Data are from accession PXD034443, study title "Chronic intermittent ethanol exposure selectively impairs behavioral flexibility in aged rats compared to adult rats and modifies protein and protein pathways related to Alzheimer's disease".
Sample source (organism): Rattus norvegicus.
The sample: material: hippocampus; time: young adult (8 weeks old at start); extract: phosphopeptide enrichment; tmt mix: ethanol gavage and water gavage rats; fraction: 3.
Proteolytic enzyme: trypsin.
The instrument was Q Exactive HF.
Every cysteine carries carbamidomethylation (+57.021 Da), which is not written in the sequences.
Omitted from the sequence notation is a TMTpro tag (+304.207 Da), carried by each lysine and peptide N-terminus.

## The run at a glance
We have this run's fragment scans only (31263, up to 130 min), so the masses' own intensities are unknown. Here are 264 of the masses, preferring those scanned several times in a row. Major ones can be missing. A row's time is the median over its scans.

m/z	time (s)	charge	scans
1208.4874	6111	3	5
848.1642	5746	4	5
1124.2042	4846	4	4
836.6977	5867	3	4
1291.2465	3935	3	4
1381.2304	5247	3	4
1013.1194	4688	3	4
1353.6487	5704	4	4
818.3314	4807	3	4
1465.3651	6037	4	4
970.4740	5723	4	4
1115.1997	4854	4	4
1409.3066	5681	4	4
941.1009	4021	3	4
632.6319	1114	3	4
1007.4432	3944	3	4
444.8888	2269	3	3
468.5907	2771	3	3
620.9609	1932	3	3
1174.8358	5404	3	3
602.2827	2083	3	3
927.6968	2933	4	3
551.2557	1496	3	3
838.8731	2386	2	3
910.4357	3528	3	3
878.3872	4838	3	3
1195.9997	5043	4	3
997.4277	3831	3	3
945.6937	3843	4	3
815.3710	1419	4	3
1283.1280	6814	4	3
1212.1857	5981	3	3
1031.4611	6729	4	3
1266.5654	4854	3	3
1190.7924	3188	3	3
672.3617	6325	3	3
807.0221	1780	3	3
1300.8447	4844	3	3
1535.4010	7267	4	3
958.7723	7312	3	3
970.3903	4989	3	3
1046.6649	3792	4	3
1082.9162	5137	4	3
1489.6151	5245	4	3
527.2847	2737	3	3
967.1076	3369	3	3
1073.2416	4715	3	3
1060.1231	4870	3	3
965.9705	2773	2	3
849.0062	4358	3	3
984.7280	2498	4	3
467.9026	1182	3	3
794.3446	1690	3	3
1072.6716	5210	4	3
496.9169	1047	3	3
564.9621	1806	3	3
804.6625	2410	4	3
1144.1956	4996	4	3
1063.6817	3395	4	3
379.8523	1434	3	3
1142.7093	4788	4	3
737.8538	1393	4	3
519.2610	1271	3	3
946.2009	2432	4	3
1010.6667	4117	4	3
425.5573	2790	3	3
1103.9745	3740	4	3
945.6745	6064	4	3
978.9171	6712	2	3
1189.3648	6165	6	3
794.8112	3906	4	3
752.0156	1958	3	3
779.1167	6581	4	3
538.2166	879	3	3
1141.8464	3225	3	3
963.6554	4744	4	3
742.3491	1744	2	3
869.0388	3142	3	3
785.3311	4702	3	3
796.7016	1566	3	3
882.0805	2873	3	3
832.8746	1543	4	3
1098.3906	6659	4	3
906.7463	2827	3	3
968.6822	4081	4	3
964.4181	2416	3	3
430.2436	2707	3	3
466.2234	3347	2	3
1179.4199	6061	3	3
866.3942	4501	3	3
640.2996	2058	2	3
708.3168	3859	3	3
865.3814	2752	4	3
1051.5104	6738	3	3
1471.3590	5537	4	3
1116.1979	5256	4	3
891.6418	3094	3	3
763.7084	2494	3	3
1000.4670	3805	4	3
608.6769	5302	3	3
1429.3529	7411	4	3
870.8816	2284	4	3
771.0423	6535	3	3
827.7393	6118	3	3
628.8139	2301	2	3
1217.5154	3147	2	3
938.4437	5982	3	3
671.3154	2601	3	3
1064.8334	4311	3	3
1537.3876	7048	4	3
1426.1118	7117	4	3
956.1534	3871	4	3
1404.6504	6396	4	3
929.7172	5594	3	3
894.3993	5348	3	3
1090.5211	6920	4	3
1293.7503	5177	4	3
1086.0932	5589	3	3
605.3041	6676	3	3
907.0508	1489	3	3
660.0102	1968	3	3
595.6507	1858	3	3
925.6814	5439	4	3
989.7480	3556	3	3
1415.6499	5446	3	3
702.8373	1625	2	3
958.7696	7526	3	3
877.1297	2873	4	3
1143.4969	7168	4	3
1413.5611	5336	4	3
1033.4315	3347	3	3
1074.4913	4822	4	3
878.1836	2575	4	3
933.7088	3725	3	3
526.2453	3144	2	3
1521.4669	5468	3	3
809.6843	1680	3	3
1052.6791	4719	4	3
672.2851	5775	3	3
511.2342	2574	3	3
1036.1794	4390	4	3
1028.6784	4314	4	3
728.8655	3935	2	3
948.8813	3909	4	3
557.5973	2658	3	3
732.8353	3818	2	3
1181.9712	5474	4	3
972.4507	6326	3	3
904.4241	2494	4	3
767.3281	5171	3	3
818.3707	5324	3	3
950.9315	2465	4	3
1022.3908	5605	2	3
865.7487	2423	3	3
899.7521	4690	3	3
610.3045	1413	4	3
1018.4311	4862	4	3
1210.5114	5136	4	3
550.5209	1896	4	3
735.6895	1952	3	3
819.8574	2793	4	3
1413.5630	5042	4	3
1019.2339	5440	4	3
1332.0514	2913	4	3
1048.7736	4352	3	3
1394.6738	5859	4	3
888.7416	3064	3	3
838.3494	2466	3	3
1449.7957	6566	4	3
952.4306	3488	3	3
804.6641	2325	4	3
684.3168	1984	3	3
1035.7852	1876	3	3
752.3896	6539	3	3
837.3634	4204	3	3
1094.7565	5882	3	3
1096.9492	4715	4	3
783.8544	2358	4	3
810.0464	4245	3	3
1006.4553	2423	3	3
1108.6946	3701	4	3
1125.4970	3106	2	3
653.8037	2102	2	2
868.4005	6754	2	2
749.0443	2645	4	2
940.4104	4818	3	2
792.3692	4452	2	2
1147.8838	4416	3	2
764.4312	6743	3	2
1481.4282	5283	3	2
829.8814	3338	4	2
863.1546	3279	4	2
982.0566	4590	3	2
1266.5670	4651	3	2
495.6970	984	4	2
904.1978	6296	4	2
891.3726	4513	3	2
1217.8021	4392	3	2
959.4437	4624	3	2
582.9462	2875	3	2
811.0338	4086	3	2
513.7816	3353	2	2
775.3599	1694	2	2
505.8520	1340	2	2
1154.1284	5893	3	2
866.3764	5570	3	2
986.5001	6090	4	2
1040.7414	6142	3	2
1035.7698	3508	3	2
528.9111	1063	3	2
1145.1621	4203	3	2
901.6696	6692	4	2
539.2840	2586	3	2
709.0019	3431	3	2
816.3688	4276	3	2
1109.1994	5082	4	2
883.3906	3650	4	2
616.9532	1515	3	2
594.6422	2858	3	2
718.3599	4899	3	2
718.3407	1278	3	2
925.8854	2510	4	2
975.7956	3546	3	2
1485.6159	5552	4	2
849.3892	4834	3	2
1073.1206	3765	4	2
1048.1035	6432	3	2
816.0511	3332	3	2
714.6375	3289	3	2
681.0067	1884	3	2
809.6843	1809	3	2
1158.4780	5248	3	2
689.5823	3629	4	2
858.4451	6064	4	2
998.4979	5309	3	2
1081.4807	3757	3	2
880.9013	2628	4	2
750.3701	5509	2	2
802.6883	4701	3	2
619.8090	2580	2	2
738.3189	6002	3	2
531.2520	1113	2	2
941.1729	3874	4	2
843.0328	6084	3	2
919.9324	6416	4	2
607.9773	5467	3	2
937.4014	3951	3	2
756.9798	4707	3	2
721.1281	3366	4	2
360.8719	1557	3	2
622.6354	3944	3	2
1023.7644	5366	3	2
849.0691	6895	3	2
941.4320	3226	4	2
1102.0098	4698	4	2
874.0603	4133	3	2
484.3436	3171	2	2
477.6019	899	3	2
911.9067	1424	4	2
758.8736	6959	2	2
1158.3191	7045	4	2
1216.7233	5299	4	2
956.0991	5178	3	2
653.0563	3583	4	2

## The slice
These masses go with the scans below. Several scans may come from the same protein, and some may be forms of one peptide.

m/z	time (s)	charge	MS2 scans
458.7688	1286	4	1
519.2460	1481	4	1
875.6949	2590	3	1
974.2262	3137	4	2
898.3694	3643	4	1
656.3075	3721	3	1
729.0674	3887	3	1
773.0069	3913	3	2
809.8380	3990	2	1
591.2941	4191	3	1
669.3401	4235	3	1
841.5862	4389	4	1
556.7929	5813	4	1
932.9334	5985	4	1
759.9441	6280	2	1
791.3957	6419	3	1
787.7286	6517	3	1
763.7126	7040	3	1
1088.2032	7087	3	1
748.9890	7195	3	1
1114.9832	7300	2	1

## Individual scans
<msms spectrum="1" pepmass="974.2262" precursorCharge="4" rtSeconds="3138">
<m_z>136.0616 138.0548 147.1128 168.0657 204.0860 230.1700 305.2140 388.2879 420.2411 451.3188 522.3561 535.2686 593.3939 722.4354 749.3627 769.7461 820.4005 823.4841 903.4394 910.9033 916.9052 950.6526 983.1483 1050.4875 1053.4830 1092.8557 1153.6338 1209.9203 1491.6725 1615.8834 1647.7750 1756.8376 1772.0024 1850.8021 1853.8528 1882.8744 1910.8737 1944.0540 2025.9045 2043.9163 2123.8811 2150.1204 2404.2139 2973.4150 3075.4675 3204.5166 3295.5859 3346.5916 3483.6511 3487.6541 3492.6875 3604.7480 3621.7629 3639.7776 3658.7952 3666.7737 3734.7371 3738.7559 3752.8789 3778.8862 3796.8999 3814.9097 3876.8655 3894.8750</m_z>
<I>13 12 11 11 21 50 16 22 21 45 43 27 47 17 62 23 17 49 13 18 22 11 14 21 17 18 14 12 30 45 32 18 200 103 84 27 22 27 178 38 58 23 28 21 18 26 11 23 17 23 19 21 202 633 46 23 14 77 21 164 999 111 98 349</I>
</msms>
Identified fragments: 451.32 y1 +K, 522.36 y2 +A, 593.39 y3 +A, 722.44 y4 +E, 823.48 y5 +T, 1153.63 y9, 1772.00 y12 +GKE, 420.24 b1 +D, 535.27 b2 +D, 749.36 b4 +VD, 820.40 b5 +A, 1050.49 b7 +TE, 1491.67 b12, 1647.78 b13 +R, 903.44 b6-H2O, 1853.85 b15-H3PO4, 1910.87 b16-H3PO4, 305.21 intact tag
Peptide: DDVDATESAPADRHS(+79.97)GNGKEGSSVTEAAK
Conf.: very likely, 95%
Runners-up: nothing close

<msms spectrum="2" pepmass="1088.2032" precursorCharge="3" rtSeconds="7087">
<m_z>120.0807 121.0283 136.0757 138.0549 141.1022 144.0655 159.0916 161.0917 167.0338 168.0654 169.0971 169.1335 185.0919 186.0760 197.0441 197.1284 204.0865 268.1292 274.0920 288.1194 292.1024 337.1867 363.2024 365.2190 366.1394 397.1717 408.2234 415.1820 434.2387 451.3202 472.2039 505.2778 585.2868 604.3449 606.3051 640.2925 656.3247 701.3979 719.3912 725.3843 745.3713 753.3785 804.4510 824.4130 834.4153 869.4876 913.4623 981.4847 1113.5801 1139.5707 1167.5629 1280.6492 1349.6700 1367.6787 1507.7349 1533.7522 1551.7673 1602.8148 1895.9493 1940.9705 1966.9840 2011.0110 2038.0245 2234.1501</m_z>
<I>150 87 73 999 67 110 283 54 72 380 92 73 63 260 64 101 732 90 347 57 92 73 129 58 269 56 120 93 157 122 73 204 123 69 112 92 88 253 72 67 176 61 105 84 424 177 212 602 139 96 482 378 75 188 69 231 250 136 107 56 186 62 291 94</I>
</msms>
Identified fragments: 161.09 y2 +AA, 745.37 y8, 913.46 y10 +PA, 606.31 b3 +GED, 719.39 b4 +L, 834.42 b5 +D, 981.48 b6 +F, 1167.56 b7 +W, 1280.65 b8 +L, 1367.68 b9 +S, 1349.67 b9-H2O, 1551.77 b11-H3PO4, 1139.57 a7, 288.12 int(TEG), 337.19 int(PPAA), 363.20 int(PPPA), 365.22 int(APVP), 408.22 int(PPAAA), 415.18 int(PSTE), 434.24 int(PPPAA), 472.20 int(PSTEG), 505.28 int(PPPAAA), 585.29 int(PSTEGL), 120.08 F immonium, 159.09 W immonium
Peptide: GEDLDFWLSTT(+79.97)PPPAAAPVPAPSTEGLAA
Conf.: likely, 80%
Runners-up: GEDLDFWLST(+79.97)TPPPAAAPVPAPSTEGLAA, long shot, 5%

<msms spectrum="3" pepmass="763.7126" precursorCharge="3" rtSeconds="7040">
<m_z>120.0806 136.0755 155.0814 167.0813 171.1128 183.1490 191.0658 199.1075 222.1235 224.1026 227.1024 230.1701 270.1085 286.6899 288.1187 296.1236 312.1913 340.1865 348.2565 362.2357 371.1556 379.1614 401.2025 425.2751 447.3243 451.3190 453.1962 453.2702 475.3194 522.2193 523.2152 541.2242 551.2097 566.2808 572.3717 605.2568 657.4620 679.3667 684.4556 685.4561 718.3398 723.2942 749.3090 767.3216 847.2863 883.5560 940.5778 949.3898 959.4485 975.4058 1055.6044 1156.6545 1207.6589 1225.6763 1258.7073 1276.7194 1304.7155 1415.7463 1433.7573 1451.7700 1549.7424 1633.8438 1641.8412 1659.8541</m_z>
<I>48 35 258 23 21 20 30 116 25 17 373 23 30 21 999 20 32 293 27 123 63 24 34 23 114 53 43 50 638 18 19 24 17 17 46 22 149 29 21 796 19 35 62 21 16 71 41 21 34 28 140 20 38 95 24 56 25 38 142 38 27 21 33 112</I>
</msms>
Identified fragments: 191.07 y2 +GD, 288.12 y3 +P, 401.20 y4 +L, 362.24 b1 +G, 475.32 b2 +I, 572.37 b3 +P, 685.46 b4 +L, 883.56 b6 +PT, 940.58 b7 +G, 1055.60 b8 +D, 1156.65 b9 +T, 1549.74 b12 +S(+79.97)PE, 270.11 y3-H2O, 1225.68 b10-H3PO4, 1451.77 b12-H3PO4, 447.32 a2, 657.46 a4, 155.08 int(PG), 171.11 int(PT-CO), 199.11 int(PT), 227.10 int(PE), 312.19 int(LPT), 340.19 int(PEL), 371.16 int(PTGD), 453.20 int(PEPE), 453.27 int(PELL), 566.28 int(PEPEL), 679.37 int(PEPELL)
Peptide: GIPLPTGDTS(+79.97)PEPELLPGD
Conf.: near certain, 99%
Runners-up: nothing close

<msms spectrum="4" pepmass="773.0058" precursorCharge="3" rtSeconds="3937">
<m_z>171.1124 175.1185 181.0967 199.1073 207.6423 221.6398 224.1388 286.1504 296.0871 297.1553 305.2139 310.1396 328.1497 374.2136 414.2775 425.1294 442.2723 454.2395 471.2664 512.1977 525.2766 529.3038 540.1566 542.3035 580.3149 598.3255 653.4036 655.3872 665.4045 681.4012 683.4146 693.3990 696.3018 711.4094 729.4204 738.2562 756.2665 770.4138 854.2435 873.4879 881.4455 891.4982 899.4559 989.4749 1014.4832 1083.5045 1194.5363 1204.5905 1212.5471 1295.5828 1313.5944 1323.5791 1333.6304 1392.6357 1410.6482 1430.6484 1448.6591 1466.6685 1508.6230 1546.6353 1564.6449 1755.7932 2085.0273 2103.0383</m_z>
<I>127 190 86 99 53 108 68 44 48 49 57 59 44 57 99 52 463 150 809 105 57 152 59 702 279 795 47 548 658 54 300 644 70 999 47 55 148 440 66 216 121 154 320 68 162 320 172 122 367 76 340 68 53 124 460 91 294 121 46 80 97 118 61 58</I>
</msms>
Identified fragments: 175.12 y1 +R, 374.21 y3 +AQ, 471.27 y4 +P, 542.30 y5 +A, 655.39 y6 +I, 770.41 y7 +D, 899.46 y8 +E, 1014.48 y9 +D, 1508.62 y13, 442.27 b1 +H, 221.64 b1++, 529.30 b2 +S, 696.30 b3 +S(+79.97), 286.15 y2-NH3, 454.24 y4-NH3, 525.28 y5-NH3, 881.45 y8-H2O, 1083.50 y10-H3PO4, 1212.55 y11-H3PO4, 1313.59 y12-H3PO4, 1410.65 y13-H3PO4, 598.33 b3-H3PO4, 711.41 b4-H3PO4, 989.47 b6-H2O, 1564.64 b11-H3PO4, 414.28 a1, 171.11 int(PT-CO), 181.10 int(PT-H2O), 199.11 int(PT), 297.16 int(PAQ), 310.14 int(PTE-H2O), 328.15 int(PTE), 305.21 intact tag
Peptide: HSS(+79.97)LPTES(+79.97)DEDIAPAQR
Conf.: near certain, 98%
Runners-up: nothing close

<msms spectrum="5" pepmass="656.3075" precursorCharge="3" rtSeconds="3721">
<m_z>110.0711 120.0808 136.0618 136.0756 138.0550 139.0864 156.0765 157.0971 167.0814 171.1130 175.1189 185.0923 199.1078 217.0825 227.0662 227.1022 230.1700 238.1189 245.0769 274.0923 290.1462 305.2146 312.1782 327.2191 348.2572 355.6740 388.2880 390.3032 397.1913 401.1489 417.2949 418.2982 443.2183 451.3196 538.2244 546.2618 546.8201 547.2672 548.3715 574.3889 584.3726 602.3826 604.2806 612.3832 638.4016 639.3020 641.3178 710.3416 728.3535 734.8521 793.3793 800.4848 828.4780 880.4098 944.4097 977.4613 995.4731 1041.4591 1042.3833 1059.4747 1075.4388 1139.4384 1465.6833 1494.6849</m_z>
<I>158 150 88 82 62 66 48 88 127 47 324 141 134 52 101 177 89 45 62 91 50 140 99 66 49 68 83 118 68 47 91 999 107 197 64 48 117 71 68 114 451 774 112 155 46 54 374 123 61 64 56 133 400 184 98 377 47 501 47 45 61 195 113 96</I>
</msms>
Identified fragments: 175.12 y1 +R, 312.18 y2 +H, 443.22 y3 +M, 641.32 y5 +PT, 1042.38 y8 +SM(+15.99)S(+79.97), 1139.44 y9 +P, 418.30 b1 +L, 602.38 b3 +PS, 828.48 b5 +PE, 710.34 y6-H3PO4, 355.67 y6-H3PO4++, 944.41 y8-H3PO4, 1041.46 y9-H3PO4, 1075.44 y9-CH4SO, 584.37 b3-H2O, 390.30 a1, 574.39 a3, 800.48 a5, 157.10 int(PS-CO), 167.08 int(PS-H2O), 171.11 int(PT-CO), 185.09 int(PS), 199.11 int(PT), 227.10 int(PE), 110.07 H immonium, 305.21 intact tag
Peptide: LPSPEPSM(+15.99)S(+79.97)PTMHR
Conf.: very likely, 95%
Runners-up: nothing close

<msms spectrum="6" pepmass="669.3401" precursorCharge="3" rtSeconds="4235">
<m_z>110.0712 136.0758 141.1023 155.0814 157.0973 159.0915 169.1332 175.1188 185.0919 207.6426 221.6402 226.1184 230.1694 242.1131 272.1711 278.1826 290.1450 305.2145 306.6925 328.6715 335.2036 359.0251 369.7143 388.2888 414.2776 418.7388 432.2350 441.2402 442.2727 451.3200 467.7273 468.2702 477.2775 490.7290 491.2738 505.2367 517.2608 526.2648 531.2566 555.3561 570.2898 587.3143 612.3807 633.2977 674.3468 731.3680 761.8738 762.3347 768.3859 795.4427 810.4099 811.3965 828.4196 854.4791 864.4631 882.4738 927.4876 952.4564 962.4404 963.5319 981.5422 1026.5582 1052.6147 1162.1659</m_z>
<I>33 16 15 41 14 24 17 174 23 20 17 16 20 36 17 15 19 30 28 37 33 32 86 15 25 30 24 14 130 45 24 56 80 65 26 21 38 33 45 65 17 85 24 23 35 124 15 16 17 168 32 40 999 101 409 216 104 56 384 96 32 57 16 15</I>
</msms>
Identified fragments: 175.12 y1 +R, 290.15 y2 +D, 587.31 y5 +PSL, 674.35 y6 +S, 731.37 y7 +G, 828.42 y8 +P, 927.49 y9 +V, 1026.56 y10 +V, 442.27 b1 +H, 221.64 b1++, 555.36 b2 +L, 278.18 b2++, 612.38 b3 +G, 306.69 b3++, 335.20 b4++ +G, 490.73 b7++ +S(+79.97)GS, 570.29 y5-NH3, 328.67 y6-H2O++, 810.41 y8-H2O, 811.40 y8-NH3, 369.71 b5-H3PO4++, 795.44 b6-H3PO4, 882.47 b7-H3PO4, 962.44 b7-H2O, 981.54 b8-H3PO4, 491.27 b8-H3PO4++, 531.26 b8-H2O++, 414.28 a1, 155.08 int(PG), 157.10 int(SP-CO), 185.09 int(SP), 242.11 int(PGS), 110.07 H immonium, 305.21 intact tag
Peptide: HLGGS(+79.97)GSVVPGSPSLDR
Conf.: near certain, 98%
Runners-up: nothing close

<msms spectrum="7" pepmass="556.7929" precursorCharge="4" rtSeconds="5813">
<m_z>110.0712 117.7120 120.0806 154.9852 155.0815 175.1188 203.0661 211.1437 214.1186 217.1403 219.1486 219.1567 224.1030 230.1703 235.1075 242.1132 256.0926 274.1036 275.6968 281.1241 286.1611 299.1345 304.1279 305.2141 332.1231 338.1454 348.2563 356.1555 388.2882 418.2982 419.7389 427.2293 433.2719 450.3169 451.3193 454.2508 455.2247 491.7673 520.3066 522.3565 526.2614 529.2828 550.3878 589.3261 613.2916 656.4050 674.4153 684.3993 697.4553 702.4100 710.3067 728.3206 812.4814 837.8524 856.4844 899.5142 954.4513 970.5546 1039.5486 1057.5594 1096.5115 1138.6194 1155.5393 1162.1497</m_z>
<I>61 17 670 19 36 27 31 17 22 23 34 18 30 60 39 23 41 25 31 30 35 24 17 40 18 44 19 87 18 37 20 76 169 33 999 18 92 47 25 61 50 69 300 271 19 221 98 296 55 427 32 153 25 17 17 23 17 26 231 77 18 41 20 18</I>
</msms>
Identified fragments: 451.32 y1 +K, 550.39 y2 +V, 275.70 y2++, 697.46 y3 +F, 812.48 y4 +D, 899.51 y5 +S, 970.55 y6 +A, 433.27 b1 +Q, 520.31 b2 +S, 954.45 b6, 1155.54 b9 +SGG, 589.33 b3-H3PO4, 702.41 b4-H3PO4, 856.48 b6-H3PO4, 1057.56 b9-H3PO4, 155.08 int(PG), 203.07 int(SD), 211.14 int(LP), 214.12 int(GGV), 224.10 int(PGS-H2O), 242.11 int(PGS), 256.09 int(ASD-H2O), 274.10 int(ASD), 299.13 int(PGSG), 356.16 int(PGSGG), 455.22 int(PGSGGV), 120.08 F immonium, 305.21 intact tag
Peptide: QSS(+79.97)LPGSGGVASDFVK
Conf.: very likely, 95%
Runners-up: nothing close

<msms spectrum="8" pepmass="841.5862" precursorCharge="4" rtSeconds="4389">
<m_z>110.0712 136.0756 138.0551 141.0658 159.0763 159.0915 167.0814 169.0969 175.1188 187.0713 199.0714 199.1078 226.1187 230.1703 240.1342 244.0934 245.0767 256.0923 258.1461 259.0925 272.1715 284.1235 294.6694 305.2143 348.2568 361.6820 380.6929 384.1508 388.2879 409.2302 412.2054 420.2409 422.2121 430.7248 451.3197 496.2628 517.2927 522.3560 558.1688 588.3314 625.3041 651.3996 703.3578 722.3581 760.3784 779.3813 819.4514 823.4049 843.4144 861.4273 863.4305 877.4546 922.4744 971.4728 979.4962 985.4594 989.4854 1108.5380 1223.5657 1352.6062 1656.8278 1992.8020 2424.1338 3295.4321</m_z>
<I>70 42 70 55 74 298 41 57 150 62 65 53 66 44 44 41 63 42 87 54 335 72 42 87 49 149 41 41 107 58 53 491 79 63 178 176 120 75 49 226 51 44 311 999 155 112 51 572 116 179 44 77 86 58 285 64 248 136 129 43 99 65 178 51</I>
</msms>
Identified fragments: 175.12 y1 +R, 272.17 y2 +P, 409.23 y3 +H, 496.26 y4 +S, 625.30 y5 +E, 722.36 y6 +P, 361.68 y6++, 823.40 y7 +T, 412.21 y7++, 922.47 y8 +V, 979.50 y9 +G, 1108.54 y10 +E, 1223.57 y11 +D, 1352.61 y12 +E, 420.24 b1 +D, 517.29 b2 +P, 588.33 b3 +A, 703.36 b4 +D, 760.38 b5 +G, 861.43 b6 +T, 989.49 b7 +Q, 843.41 b6-H2O, 971.47 b7-H2O, 141.07 int(GT-H2O), 159.08 int(GT), 169.10 int(PA), 187.07 int(AD), 199.11 int(TP), 240.13 int(GVT-H2O), 244.09 int(ADG), 245.08 int(ED), 258.15 int(GVT), 259.09 int(EE), 284.12 int(PAD), 110.07 H immonium, 159.09 W immonium, 305.21 intact tag
Peptide: DPADGTQWS(+79.97)EEDT(+79.97)DEDEGVTPESHPR
Conf.: near certain, 98%
Runners-up: nothing close

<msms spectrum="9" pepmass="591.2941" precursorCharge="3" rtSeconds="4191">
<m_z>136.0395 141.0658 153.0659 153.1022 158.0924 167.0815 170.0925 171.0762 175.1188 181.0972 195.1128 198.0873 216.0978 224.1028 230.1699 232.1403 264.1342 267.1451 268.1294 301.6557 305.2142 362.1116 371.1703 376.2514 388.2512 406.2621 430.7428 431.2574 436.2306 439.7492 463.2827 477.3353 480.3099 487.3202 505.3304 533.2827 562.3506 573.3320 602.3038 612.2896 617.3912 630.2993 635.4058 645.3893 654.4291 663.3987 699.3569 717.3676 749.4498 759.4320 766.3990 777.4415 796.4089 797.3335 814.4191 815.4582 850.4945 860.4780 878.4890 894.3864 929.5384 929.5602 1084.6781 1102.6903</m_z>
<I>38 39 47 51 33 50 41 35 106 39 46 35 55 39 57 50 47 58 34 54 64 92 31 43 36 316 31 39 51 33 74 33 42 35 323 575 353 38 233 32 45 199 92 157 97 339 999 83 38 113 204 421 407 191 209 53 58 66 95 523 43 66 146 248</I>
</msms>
Identified fragments: 175.12 y1 +R, 232.14 y2 +G, 436.23 y4 +GF, 533.28 y5 +P, 267.15 y5++, 797.33 y7 +PS(+79.97), 894.39 y8 +P, 406.26 b1 +T, 505.33 b2 +V, 562.35 b3 +G, 663.40 b4 +T, 777.44 b5 +N, 878.49 b6 +T, 158.09 y1-NH3, 602.30 y6-H3PO4, 301.66 y6-H3PO4++, 699.36 y7-H3PO4, 796.41 y8-H3PO4, 487.32 b2-H2O, 645.39 b4-H2O, 759.43 b5-H2O, 860.48 b6-H2O, 477.34 a2, 635.41 a4, 749.45 a5, 850.49 a6, 195.11 int(PP), 198.09 int(TN-H2O), 216.10 int(TN), 362.11 int(PPS(+79.97)), 305.21 intact tag
Peptide: TVGTNTPPS(+79.97)PGFGR
Conf.: near certain, 99%
Runners-up: nothing close

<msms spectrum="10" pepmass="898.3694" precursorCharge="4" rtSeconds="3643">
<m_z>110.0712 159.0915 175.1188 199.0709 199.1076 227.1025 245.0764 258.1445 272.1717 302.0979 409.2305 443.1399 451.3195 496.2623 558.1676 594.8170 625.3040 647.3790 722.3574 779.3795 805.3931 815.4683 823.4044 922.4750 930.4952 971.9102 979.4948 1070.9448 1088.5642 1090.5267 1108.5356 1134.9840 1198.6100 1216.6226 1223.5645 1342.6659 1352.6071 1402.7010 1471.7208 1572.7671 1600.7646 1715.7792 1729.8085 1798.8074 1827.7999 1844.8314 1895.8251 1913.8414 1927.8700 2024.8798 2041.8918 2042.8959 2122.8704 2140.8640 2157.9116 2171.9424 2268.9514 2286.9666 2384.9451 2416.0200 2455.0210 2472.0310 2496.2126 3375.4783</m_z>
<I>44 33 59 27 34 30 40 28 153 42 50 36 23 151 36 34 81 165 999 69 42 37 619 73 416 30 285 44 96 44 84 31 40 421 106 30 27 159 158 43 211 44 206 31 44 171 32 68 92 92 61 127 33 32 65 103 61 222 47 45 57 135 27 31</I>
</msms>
Against scan 8, this peptide measures about 227.13 Da heavier. Recurring here: scan 8's y5, y6, y7, y8, y9, y10, y11 and y12. Shifted by that mass: scan 8's b1 to 647.38 (b3 here), b3 to 815.47 (b5 here), b4 to 930.50 (b6 here), b6 to 1088.56 (b8 here), b7 to 1216.62 (b9 here).
Identified fragments: 175.12 y1 +R, 272.17 y2 +P, 409.23 y3 +H, 496.26 y4 +S, 625.30 y5 +E, 722.36 y6 +P, 823.40 y7 +T, 922.48 y8 +V, 979.49 y9 +G, 1108.54 y10 +E, 1223.56 y11 +D, 1352.61 y12 +E, 647.38 b3 +ARD, 815.47 b5 +PA, 930.50 b6 +D, 1088.56 b8 +GT, 1216.62 b9 +Q, 1402.70 b10 +W, 1827.80 b13 +S(+79.97)EE, 971.91 b14++ +D, 805.39 y7-H2O, 1090.53 y10-H2O, 1198.61 b9-H2O, 1471.72 b11-H3PO4, 1600.76 b12-H3PO4, 1729.81 b13-H3PO4, 1844.83 b14-H3PO4, 2140.86 b16-H3PO4, 1070.94 b16-H3PO4++, 2384.95 b18-H3PO4, 199.11 int(TP), 227.10 int(PE), 245.08 int(ED), 258.14 int(GVT), 302.10 int(DEG), 110.07 H immonium, 159.09 W immonium
Peptide: ARDPADGTQWS(+79.97)EEDT(+79.97)DEDEGVTPESHPR
Conf.: near certain, 99%
Runners-up: nothing close

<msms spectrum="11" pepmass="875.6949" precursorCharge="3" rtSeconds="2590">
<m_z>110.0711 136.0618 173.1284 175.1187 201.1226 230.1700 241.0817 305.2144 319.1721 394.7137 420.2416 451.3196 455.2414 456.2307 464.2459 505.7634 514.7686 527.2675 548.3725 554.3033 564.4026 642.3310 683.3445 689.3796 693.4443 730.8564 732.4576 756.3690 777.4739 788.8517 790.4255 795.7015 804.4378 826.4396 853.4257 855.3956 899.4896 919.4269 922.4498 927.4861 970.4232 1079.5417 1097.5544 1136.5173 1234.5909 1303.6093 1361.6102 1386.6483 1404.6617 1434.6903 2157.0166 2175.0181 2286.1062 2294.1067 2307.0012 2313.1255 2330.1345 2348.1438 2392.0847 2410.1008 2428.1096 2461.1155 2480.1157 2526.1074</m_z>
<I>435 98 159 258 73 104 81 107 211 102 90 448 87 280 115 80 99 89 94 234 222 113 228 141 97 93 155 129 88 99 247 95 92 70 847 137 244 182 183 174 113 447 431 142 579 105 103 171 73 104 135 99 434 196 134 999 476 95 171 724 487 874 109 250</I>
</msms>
Identified fragments: 175.12 y1 +R, 319.17 y3 +GS, 456.23 y4 +H, 642.33 y6 +SV, 756.37 y7 +N, 853.43 y8 +P, 420.24 b1 +D, 922.45 y9-H3PO4, 1234.59 y12-H3PO4, 689.38 b4-H3PO4, 790.43 b5-H3PO4, 927.49 b6-H3PO4, 464.25 b6-H3PO4++, 514.77 b7-H3PO4++, 110.07 H immonium, 305.21 intact tag
Peptide: DSLS(+79.97)THTS(+79.97)PSQS(+79.97)PNSVHGSR
Conf.: toss-up, 40%
Runners-up: DS(+79.97)LSTHTS(+79.97)PSQS(+79.97)PNSVHGSR, long shot, 35%; DSLST(+79.97)HTS(+79.97)PSQS(+79.97)PNSVHGSR, long shot, 15%

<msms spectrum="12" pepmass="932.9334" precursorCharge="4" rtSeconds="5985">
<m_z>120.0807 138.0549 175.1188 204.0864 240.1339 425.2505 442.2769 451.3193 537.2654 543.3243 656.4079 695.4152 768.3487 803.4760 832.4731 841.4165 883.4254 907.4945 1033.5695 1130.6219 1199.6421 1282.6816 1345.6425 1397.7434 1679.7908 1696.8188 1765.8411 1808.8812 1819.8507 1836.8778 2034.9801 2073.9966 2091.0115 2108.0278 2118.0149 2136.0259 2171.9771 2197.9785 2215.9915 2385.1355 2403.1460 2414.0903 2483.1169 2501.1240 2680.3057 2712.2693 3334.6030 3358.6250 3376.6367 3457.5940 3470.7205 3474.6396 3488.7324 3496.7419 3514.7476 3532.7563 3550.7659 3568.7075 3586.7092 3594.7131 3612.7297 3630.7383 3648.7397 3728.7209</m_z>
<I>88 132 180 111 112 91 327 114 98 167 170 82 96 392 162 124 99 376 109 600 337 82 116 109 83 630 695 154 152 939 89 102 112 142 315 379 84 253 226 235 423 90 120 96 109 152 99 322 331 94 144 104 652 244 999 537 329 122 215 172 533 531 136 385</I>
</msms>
Identified fragments: 175.12 y1 +R, 442.28 y4 +PGL, 543.32 y5 +T, 656.41 y6 +L, 803.48 y7 +F, 1033.57 y9 +TE, 1130.62 y10 +P, 695.42 b3 +FSR, 907.49 b5 +PD, 1696.82 b12, 425.25 y4-NH3, 1199.64 y11-H3PO4, 1397.74 y13-H3PO4, 1679.79 b12-NH3, 1765.84 b13-H3PO4, 883.43 b13-H3PO4++, 1836.88 b14-H3PO4, 2034.98 b16-H3PO4, 2136.03 b17-H3PO4, 2215.99 b17-H2O, 2414.09 b19-H2O, 2501.12 b20-H3PO4, 3728.72 precursor, 120.08 F immonium
Peptide: FSRPDESSQSRDS(+79.97)APTTPTS(+79.97)PTEFLTPGLR
Conf.: long shot, 35%
Runners-up: FSRPDES(+79.97)SQSRDSAPTTPTS(+79.97)PTEFLTPGLR, long shot, 25%; FSRPDESS(+79.97)QSRDSAPTTPTS(+79.97)PTEFLTPGLR, long shot, 15%; FSRPDESSQS(+79.97)RDSAPTTPTS(+79.97)PTEFLTPGLR, long shot, 10%; something else, long shot, 15%

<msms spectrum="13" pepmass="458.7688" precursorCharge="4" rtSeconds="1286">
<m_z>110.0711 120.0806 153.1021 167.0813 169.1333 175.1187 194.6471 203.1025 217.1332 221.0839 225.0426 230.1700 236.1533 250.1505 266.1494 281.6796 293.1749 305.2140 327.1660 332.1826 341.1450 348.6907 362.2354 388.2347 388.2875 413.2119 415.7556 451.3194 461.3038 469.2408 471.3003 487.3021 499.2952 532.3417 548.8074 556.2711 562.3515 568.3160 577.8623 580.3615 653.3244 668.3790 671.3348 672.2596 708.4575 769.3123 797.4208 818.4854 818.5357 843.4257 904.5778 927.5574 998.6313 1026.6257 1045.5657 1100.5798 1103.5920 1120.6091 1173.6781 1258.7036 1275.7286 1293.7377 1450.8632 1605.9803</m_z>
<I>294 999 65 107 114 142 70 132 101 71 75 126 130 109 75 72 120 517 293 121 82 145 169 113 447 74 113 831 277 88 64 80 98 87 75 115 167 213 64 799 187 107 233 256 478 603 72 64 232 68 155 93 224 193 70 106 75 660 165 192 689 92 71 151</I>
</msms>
Identified fragments: 451.32 y1 +K, 580.36 y2 +E, 362.24 b1 +G, 499.30 b2 +H, 250.15 b2++, 562.35 y2-H2O, 281.68 y2-H2O++, 568.32 b3-H2O, 471.30 a2, 110.07 H immonium, 305.21 intact tag
Peptide: GHSSKM(+15.99)EK
Conf.: toss-up, 50%
Runners-up: something else, toss-up, 50%

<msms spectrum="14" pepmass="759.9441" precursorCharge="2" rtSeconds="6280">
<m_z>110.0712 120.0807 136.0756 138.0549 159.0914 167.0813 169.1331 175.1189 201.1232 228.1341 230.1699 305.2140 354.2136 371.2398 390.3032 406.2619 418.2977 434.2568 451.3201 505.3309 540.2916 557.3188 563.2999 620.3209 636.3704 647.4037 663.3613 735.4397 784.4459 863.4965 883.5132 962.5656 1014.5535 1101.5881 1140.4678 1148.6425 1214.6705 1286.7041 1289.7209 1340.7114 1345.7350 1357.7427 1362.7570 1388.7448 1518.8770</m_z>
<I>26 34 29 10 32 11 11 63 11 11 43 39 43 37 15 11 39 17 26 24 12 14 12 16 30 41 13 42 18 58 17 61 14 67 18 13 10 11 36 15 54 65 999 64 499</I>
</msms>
Identified fragments: 175.12 y1 +R, 371.24 y3 +PV, 557.32 y4 +W, 784.45 y6 +QV, 883.51 y7 +V, 1014.55 y8 +M, 1101.59 y9 +S, 418.30 b1 +L, 505.33 b2 +S, 636.37 b3 +M, 735.44 b4 +V, 863.50 b5 +Q, 962.57 b6 +V, 1148.64 b7 +W, 354.21 y3-NH3, 540.29 y4-NH3, 390.30 a1, 1518.88 precursor, 159.09 W immonium, 305.21 intact tag
Peptide: LSMVQVWPVR
Conf.: near certain, 99%
Runners-up: nothing close

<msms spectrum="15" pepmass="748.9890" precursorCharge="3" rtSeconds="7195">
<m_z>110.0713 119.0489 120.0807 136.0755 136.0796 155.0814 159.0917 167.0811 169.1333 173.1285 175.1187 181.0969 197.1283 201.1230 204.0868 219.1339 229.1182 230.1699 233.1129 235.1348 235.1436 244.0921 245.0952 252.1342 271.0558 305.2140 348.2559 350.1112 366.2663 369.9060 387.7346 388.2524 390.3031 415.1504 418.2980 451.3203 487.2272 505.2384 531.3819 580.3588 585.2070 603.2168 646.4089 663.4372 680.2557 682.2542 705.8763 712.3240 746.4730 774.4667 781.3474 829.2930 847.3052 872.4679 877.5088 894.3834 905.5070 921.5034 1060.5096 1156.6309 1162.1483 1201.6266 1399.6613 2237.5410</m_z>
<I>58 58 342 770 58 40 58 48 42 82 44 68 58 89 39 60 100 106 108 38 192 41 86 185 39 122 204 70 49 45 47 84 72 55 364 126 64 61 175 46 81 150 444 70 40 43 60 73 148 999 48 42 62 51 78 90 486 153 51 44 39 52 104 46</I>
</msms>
Identified fragments: 233.11 y2 +VD, 418.30 b1 +I, 531.38 b2 +L, 646.41 b3 +D, 774.47 b4 +Q, 905.51 b5 +M, 1156.63 b8-H3PO4, 390.30 a1, 746.47 a4, 877.51 a5, 201.12 int(LD-CO), 229.12 int(LD), 244.09 int(DQ), 245.10 int(PM(+15.99)), 350.11 int(PAT(+79.97)), 136.08 Y immonium, 305.21 intact tag
Peptide: ILDQMPAT(+79.97)PSS(+79.97)PM(+15.99)YVD
Conf.: likely, 70%
Runners-up: ILDQMPAT(+79.97)PS(+79.97)SPM(+15.99)YVD, long shot, 10%; ILDQMPATPS(+79.97)S(+79.97)PM(+15.99)YVD, long shot, 10%; something else, long shot, 10%

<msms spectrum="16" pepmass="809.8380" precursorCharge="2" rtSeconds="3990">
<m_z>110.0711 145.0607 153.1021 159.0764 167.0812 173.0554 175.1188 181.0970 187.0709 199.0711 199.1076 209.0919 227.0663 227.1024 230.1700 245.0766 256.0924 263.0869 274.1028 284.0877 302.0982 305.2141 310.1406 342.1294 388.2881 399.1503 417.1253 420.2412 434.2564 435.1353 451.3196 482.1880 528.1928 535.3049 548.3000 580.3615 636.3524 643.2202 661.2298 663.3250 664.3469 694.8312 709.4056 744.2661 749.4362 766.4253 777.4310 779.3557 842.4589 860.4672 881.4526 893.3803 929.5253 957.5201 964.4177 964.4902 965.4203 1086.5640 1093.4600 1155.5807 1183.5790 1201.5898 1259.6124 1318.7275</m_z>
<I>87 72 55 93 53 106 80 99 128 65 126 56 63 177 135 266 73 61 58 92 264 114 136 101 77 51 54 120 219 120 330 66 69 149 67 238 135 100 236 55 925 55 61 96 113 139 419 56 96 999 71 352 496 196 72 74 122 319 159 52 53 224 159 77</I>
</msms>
Identified fragments: 263.09 y2 +ED, 435.14 y4 +DG, 661.23 y6 +PE, 434.26 b1 +E, 535.30 b2 +T, 664.35 b3 +E, 777.43 b4 +I, 245.08 y2-H2O, 302.10 y3-H2O, 417.13 y4-H2O, 643.22 y6-H2O, 744.27 y7-H3PO4, 860.47 b5-H3PO4, 957.52 b6-H3PO4, 1086.56 b7-H3PO4, 1201.59 b8-H3PO4, 636.35 a3, 749.44 a4, 145.06 int(DG-CO), 159.08 int(GE-CO), 173.06 int(DG), 187.07 int(GE), 199.11 int(PE-CO), 209.09 int(PE-H2O), 227.10 int(PE), 342.13 int(PED), 399.15 int(PEDG), 528.19 int(PEDGE), 305.21 intact tag
Peptide: ETEIT(+79.97)PEDGED
Conf.: near certain, 99%
Runners-up: nothing close

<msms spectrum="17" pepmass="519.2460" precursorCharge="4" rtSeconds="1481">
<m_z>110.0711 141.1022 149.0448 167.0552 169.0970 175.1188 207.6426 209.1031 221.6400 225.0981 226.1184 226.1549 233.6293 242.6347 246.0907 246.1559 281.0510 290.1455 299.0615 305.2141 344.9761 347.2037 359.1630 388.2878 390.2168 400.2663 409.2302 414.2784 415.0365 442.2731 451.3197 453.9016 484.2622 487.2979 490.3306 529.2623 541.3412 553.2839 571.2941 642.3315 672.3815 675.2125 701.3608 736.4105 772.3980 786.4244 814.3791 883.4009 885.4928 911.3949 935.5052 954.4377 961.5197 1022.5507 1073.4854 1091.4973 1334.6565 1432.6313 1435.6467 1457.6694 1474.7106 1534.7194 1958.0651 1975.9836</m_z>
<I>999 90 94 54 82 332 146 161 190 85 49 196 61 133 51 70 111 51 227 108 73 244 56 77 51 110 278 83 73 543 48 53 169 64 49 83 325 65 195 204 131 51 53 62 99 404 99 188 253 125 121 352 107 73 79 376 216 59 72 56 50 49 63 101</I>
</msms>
Identified fragments: 175.12 y1 +R, 246.16 y2 +A, 347.20 y3 +T, 484.26 y4 +H, 242.63 y4++, 571.29 y5 +S, 642.33 y6 +A, 814.38 y8 +GD, 442.27 b1 +H, 221.64 b1++, 541.34 b2 +V, 672.38 b3 +M, 786.42 b4 +N, 885.49 b5 +V, 1022.55 b6 +H, 1432.63 b10, 233.63 y4-H2O++, 553.28 y5-H2O, 883.40 y9-H3PO4, 954.44 y10-H3PO4, 1091.50 y11-H3PO4, 1435.65 y14-H3PO4, 1534.72 y15-H3PO4, 1334.66 b10-H3PO4, 414.28 a1, 209.10 int(HA), 225.10 int(SH), 246.09 int(MN), 110.07 H immonium, 305.21 intact tag
Peptide: HVMNVHAS(+79.97)GDASHTAR
Conf.: near certain, 99%
Runners-up: nothing close

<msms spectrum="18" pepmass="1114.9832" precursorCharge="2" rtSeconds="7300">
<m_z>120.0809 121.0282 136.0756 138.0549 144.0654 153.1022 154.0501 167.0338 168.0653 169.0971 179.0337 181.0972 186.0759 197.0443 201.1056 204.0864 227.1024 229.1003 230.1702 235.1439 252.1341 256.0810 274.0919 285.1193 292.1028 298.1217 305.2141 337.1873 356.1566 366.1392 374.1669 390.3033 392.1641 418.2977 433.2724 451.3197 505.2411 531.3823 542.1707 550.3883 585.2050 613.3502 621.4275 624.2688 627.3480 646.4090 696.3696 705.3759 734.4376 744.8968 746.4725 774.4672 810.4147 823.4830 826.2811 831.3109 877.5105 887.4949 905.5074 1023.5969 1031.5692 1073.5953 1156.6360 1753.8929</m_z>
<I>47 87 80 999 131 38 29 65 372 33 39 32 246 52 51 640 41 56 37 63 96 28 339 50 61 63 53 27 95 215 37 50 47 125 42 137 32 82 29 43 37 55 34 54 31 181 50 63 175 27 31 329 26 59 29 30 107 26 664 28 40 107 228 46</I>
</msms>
Identified fragments: 624.27 y5, 418.30 b1 +I, 531.38 b2 +L, 646.41 b3 +D, 774.47 b4 +Q, 905.51 b5 +M, 1073.60 b7 +PA, 887.49 b5-H2O, 1156.64 b8-H3PO4, 390.30 a1, 746.47 a4, 877.51 a5, 392.16 int(PMY), 136.08 Y immonium, 305.21 intact tag
Peptide: ILDQMPAT(+79.97)PSS(+79.97)PMYVD
Conf.: very likely, 90%
Runners-up: ILDQMPAT(+79.97)PS(+79.97)SPMYVD, long shot, 10%

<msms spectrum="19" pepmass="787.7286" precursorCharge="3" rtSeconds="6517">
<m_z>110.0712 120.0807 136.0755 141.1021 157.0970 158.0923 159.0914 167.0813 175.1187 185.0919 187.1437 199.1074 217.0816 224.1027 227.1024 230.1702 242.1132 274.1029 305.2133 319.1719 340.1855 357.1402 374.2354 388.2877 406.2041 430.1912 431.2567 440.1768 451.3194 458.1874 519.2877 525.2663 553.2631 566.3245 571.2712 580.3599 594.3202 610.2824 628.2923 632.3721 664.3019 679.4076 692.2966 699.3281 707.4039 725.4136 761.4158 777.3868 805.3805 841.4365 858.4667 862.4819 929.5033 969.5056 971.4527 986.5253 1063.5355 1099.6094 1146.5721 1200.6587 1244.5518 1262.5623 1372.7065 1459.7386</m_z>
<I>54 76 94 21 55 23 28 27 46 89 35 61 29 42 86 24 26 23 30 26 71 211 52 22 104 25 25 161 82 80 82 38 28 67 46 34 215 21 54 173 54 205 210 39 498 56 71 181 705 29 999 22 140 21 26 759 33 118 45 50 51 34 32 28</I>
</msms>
Identified fragments: 175.12 y1 +R, 319.17 y3 +SG, 406.20 y4 +S, 519.29 y5 +L, 632.37 y6 +L, 761.42 y7 +E, 858.47 y8 +P, 929.50 y9 +A, 986.53 y10 +G, 1099.61 y11 +L, 1200.66 y12 +T, 1372.71 y14 +GD, 1459.74 y15 +S, 692.30 b3 +S(+79.97)GY, 805.38 b4 +I, 1262.56 b9, 158.09 y1-NH3, 841.44 y8-NH3, 969.51 y10-NH3, 431.26 b2-H3PO4, 594.32 b3-H3PO4, 707.40 b4-H3PO4, 971.45 b6-H2O, 1063.54 b8-H3PO4, 1244.55 b9-H2O, 664.30 a3, 777.39 a4, 157.10 int(PS-CO), 167.08 int(PS-H2O), 185.09 int(PS), 199.11 int(PE-CO), 217.08 int(DT), 224.10 int(PSG-H2O), 227.10 int(PE), 242.11 int(PSG), 274.10 int(GDT), 340.19 int(PEL), 357.14 int(PSGD), 458.19 int(PSGDT), 571.27 int(PSGDTL), 136.08 Y immonium, 305.21 intact tag
Peptide: S(+79.97)GYIPSGDTLGAPELLSSGR
Conf.: near certain, 99%
Runners-up: nothing close

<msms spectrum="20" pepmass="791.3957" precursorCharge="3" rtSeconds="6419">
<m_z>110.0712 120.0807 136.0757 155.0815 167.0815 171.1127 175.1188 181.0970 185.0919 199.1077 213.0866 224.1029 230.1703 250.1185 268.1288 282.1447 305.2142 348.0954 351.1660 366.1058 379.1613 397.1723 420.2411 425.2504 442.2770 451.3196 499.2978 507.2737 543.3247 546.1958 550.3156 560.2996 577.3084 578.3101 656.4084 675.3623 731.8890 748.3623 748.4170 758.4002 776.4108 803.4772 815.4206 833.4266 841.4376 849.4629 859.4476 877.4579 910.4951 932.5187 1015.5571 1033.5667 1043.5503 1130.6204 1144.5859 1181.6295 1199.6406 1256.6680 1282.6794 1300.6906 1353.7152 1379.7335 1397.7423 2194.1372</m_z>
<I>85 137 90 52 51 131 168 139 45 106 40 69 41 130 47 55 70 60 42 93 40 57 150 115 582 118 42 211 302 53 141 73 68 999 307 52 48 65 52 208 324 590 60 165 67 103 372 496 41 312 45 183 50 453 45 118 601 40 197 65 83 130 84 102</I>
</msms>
Identified fragments: 175.12 y1 +R, 442.28 y4 +PGL, 543.32 y5 +T, 656.41 y6 +L, 803.48 y7 +F, 932.52 y8 +E, 1033.57 y9 +T, 1130.62 y10 +P, 748.36 y13++ +PTS(+79.97), 420.24 b1 +D, 507.27 b2 +S, 578.31 b3 +A, 675.36 b4 +P, 776.41 b5 +T, 877.46 b6 +T, 425.25 y4-NH3, 1015.56 y9-H2O, 1199.64 y11-H3PO4, 1300.69 y12-H3PO4, 1397.74 y13-H3PO4, 560.30 b3-H2O, 758.40 b5-H2O, 859.45 b6-H2O, 1144.59 b9-H3PO4, 550.32 a3, 748.42 a5, 849.46 a6, 155.08 int(PG), 171.11 int(GL), 181.10 int(PT-H2O), 199.11 int(PT), 348.10 int(PTS(+79.97)-H2O), 366.11 int(PTS(+79.97)), 120.08 F immonium, 305.21 intact tag
Peptide: DSAPTTPTS(+79.97)PTEFLTPGLR
Conf.: very likely, 95%
Runners-up: nothing close

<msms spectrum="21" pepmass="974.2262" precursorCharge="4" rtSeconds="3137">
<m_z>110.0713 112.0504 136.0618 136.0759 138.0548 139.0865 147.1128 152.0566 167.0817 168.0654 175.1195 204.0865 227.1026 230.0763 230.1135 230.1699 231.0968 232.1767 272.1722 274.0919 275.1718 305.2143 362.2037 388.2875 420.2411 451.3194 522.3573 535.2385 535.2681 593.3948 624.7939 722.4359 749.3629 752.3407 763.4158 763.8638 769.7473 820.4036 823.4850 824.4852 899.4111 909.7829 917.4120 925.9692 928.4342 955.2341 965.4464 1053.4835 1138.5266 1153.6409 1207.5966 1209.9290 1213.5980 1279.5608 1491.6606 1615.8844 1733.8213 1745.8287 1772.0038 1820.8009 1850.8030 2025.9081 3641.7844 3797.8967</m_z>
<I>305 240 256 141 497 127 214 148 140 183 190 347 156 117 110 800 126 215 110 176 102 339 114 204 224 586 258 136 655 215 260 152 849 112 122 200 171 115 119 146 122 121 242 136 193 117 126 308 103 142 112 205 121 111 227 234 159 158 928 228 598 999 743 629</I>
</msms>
Identified fragments: 451.32 y1 +K, 522.36 y2 +A, 593.39 y3 +A, 722.44 y4 +E, 823.49 y5 +T, 1153.64 y9, 1772.00 y12 +GKE, 420.24 b1 +D, 535.27 b2 +D, 749.36 b4 +VD, 820.40 b5 +A, 110.07 H immonium, 305.21 intact tag
Peptide: DDVDAT(+79.97)ESAPADRHSGNGKEGSSVTEAAK
Conf.: long shot, 30%
Runners-up: DDVDATESAPADRHS(+79.97)GNGKEGSSVTEAAK, long shot, 30%; DDVDATES(+79.97)APADRHSGNGKEGSSVTEAAK, long shot, 25%

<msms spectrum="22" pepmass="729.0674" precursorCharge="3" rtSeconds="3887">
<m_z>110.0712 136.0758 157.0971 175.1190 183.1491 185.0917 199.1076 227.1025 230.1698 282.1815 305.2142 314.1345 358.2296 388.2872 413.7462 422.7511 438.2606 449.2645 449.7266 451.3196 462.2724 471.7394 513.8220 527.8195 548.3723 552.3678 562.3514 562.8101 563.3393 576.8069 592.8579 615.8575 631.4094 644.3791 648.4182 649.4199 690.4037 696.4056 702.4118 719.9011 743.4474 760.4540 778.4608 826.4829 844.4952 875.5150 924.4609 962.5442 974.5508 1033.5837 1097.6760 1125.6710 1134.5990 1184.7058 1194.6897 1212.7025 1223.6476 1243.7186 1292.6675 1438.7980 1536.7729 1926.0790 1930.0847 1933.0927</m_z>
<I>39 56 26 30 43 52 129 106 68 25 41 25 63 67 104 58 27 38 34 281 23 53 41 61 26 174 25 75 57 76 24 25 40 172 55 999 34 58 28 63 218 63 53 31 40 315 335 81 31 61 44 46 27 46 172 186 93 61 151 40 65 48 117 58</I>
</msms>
Identified fragments: 451.32 y1 +K, 552.37 y2 +T, 649.42 y3 +P, 778.46 y4 +E, 875.52 y5 +P, 438.26 y5++, 962.54 y6 +S, 1033.58 y7 +A, 1243.72 y9 +PL, 471.74 b5++, 576.81 b7++ +PL, 1223.65 b8 +A, 1536.77 b11 +SPE, 631.41 y3-H2O, 760.45 y4-H2O, 644.38 b3-H3PO4, 743.45 b4-H3PO4, 844.50 b5-H3PO4, 924.46 b5-H2O, 422.75 b5-H3PO4++, 1134.60 b7-H2O, 527.82 b7-H3PO4++, 1125.67 b8-H3PO4, 563.34 b8-H3PO4++, 1212.70 b9-H3PO4, 1292.67 b9-H2O, 1438.80 b11-H3PO4, 719.90 b11-H3PO4++, 696.41 precursor-H3PO4+++, 157.10 int(SP-CO), 185.09 int(SP), 199.11 int(TP), 227.10 int(PE), 282.18 int(PLA), 314.13 int(SPE), 305.21 intact tag
Peptide: RNS(+79.97)VTPLASPEPTK
Conf.: very likely, 90%
Runners-up: RNSVT(+79.97)PLASPEPTK, long shot, 10%

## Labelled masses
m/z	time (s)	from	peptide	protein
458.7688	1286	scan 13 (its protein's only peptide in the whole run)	GHSSKM(+15.99)EK (uncertain)	Tut7, if the peptide is right (rests on one peptide)
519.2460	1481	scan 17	HVMNVHAS(+79.97)GDASHTAR	Epb41l3
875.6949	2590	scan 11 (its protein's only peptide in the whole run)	DSLS(+79.97)THTS(+79.97)PSQS(+79.97)PNSVHGSR (site uncertain)	Rbsn (rests on one peptide)
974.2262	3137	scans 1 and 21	DDVDATESAPADRHS(+79.97)GNGKEGSSVTEAAK	Epb41l3
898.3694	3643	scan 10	ARDPADGTQWS(+79.97)EEDT(+79.97)DEDEGVTPESHPR	Nop2
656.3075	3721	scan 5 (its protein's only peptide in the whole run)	LPSPEPSM(+15.99)S(+79.97)PTMHR	Ccp110 (rests on one peptide)
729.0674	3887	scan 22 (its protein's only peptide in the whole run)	RNS(+79.97)VTPLASPEPTK (site uncertain)	Pfkfb3 (rests on one peptide)
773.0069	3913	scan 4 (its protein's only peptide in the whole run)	HSS(+79.97)LPTES(+79.97)DEDIAPAQR	Ap3d1 (rests on one peptide)
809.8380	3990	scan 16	ETEIT(+79.97)PEDGED	Epb41l3
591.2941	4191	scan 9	TVGTNTPPS(+79.97)PGFGR	Tns1
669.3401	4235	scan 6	HLGGS(+79.97)GSVVPGSPSLDR	Tns1
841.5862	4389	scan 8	DPADGTQWS(+79.97)EEDT(+79.97)DEDEGVTPESHPR	Nop2
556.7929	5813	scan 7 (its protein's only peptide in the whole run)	QSS(+79.97)LPGSGGVASDFVK	Wnk2 (rests on one peptide)
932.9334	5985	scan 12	FSRPDESSQSRDS(+79.97)APTTPTS(+79.97)PTEFLTPGLR (site uncertain)	Sacs
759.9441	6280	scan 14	LSMVQVWPVR	Atp6v1a
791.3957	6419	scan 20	DSAPTTPTS(+79.97)PTEFLTPGLR	Sacs
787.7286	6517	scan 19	S(+79.97)GYIPSGDTLGAPELLSSGR	Tns1
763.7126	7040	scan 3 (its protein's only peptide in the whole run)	GIPLPTGDTS(+79.97)PEPELLPGD	Eif3g (rests on one peptide)
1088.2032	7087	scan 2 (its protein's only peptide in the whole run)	GEDLDFWLSTT(+79.97)PPPAAAPVPAPSTEGLAA (site uncertain)	Ap3d1 (rests on one peptide)
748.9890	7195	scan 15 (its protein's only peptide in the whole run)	ILDQMPAT(+79.97)PSS(+79.97)PM(+15.99)YVD (site uncertain)	Map2k4 (rests on one peptide)
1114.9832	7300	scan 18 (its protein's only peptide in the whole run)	ILDQMPAT(+79.97)PSS(+79.97)PMYVD (site uncertain)	Map2k4 (rests on one peptide)

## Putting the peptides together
- Scans 1, 16, 17 and 21: 3 peptides of Erythrocyte membrane protein band 4.1-like 3 (Epb41l3, A6KF70). These scans cover residues 878-922 and 1095-1105 of its 1105 residues.
- Scans 2 and 4: 2 peptides of AP-3 complex subunit delta-1 (Ap3d1, F7F0K5). These scans cover residues 753-769 and 860-888 of its 1204 residues.
- Scans 6, 9 and 19: 3 peptides of Tensin 1 (Tns1, A0A8I6A656). These scans cover residues 949-968, 1364-1377 and 1483-1499 of its 1916 residues.
- Scans 8 and 10: 2 peptides of Nucleolar protein 1 (Nop2, D4ACW1). These scans cover residues 153-180 of its 776 residues.
- Scans 12 and 20: 2 peptides of Sacsin (Sacs, D4A1D3). These scans cover residues 4255-4284 of its 4590 residues.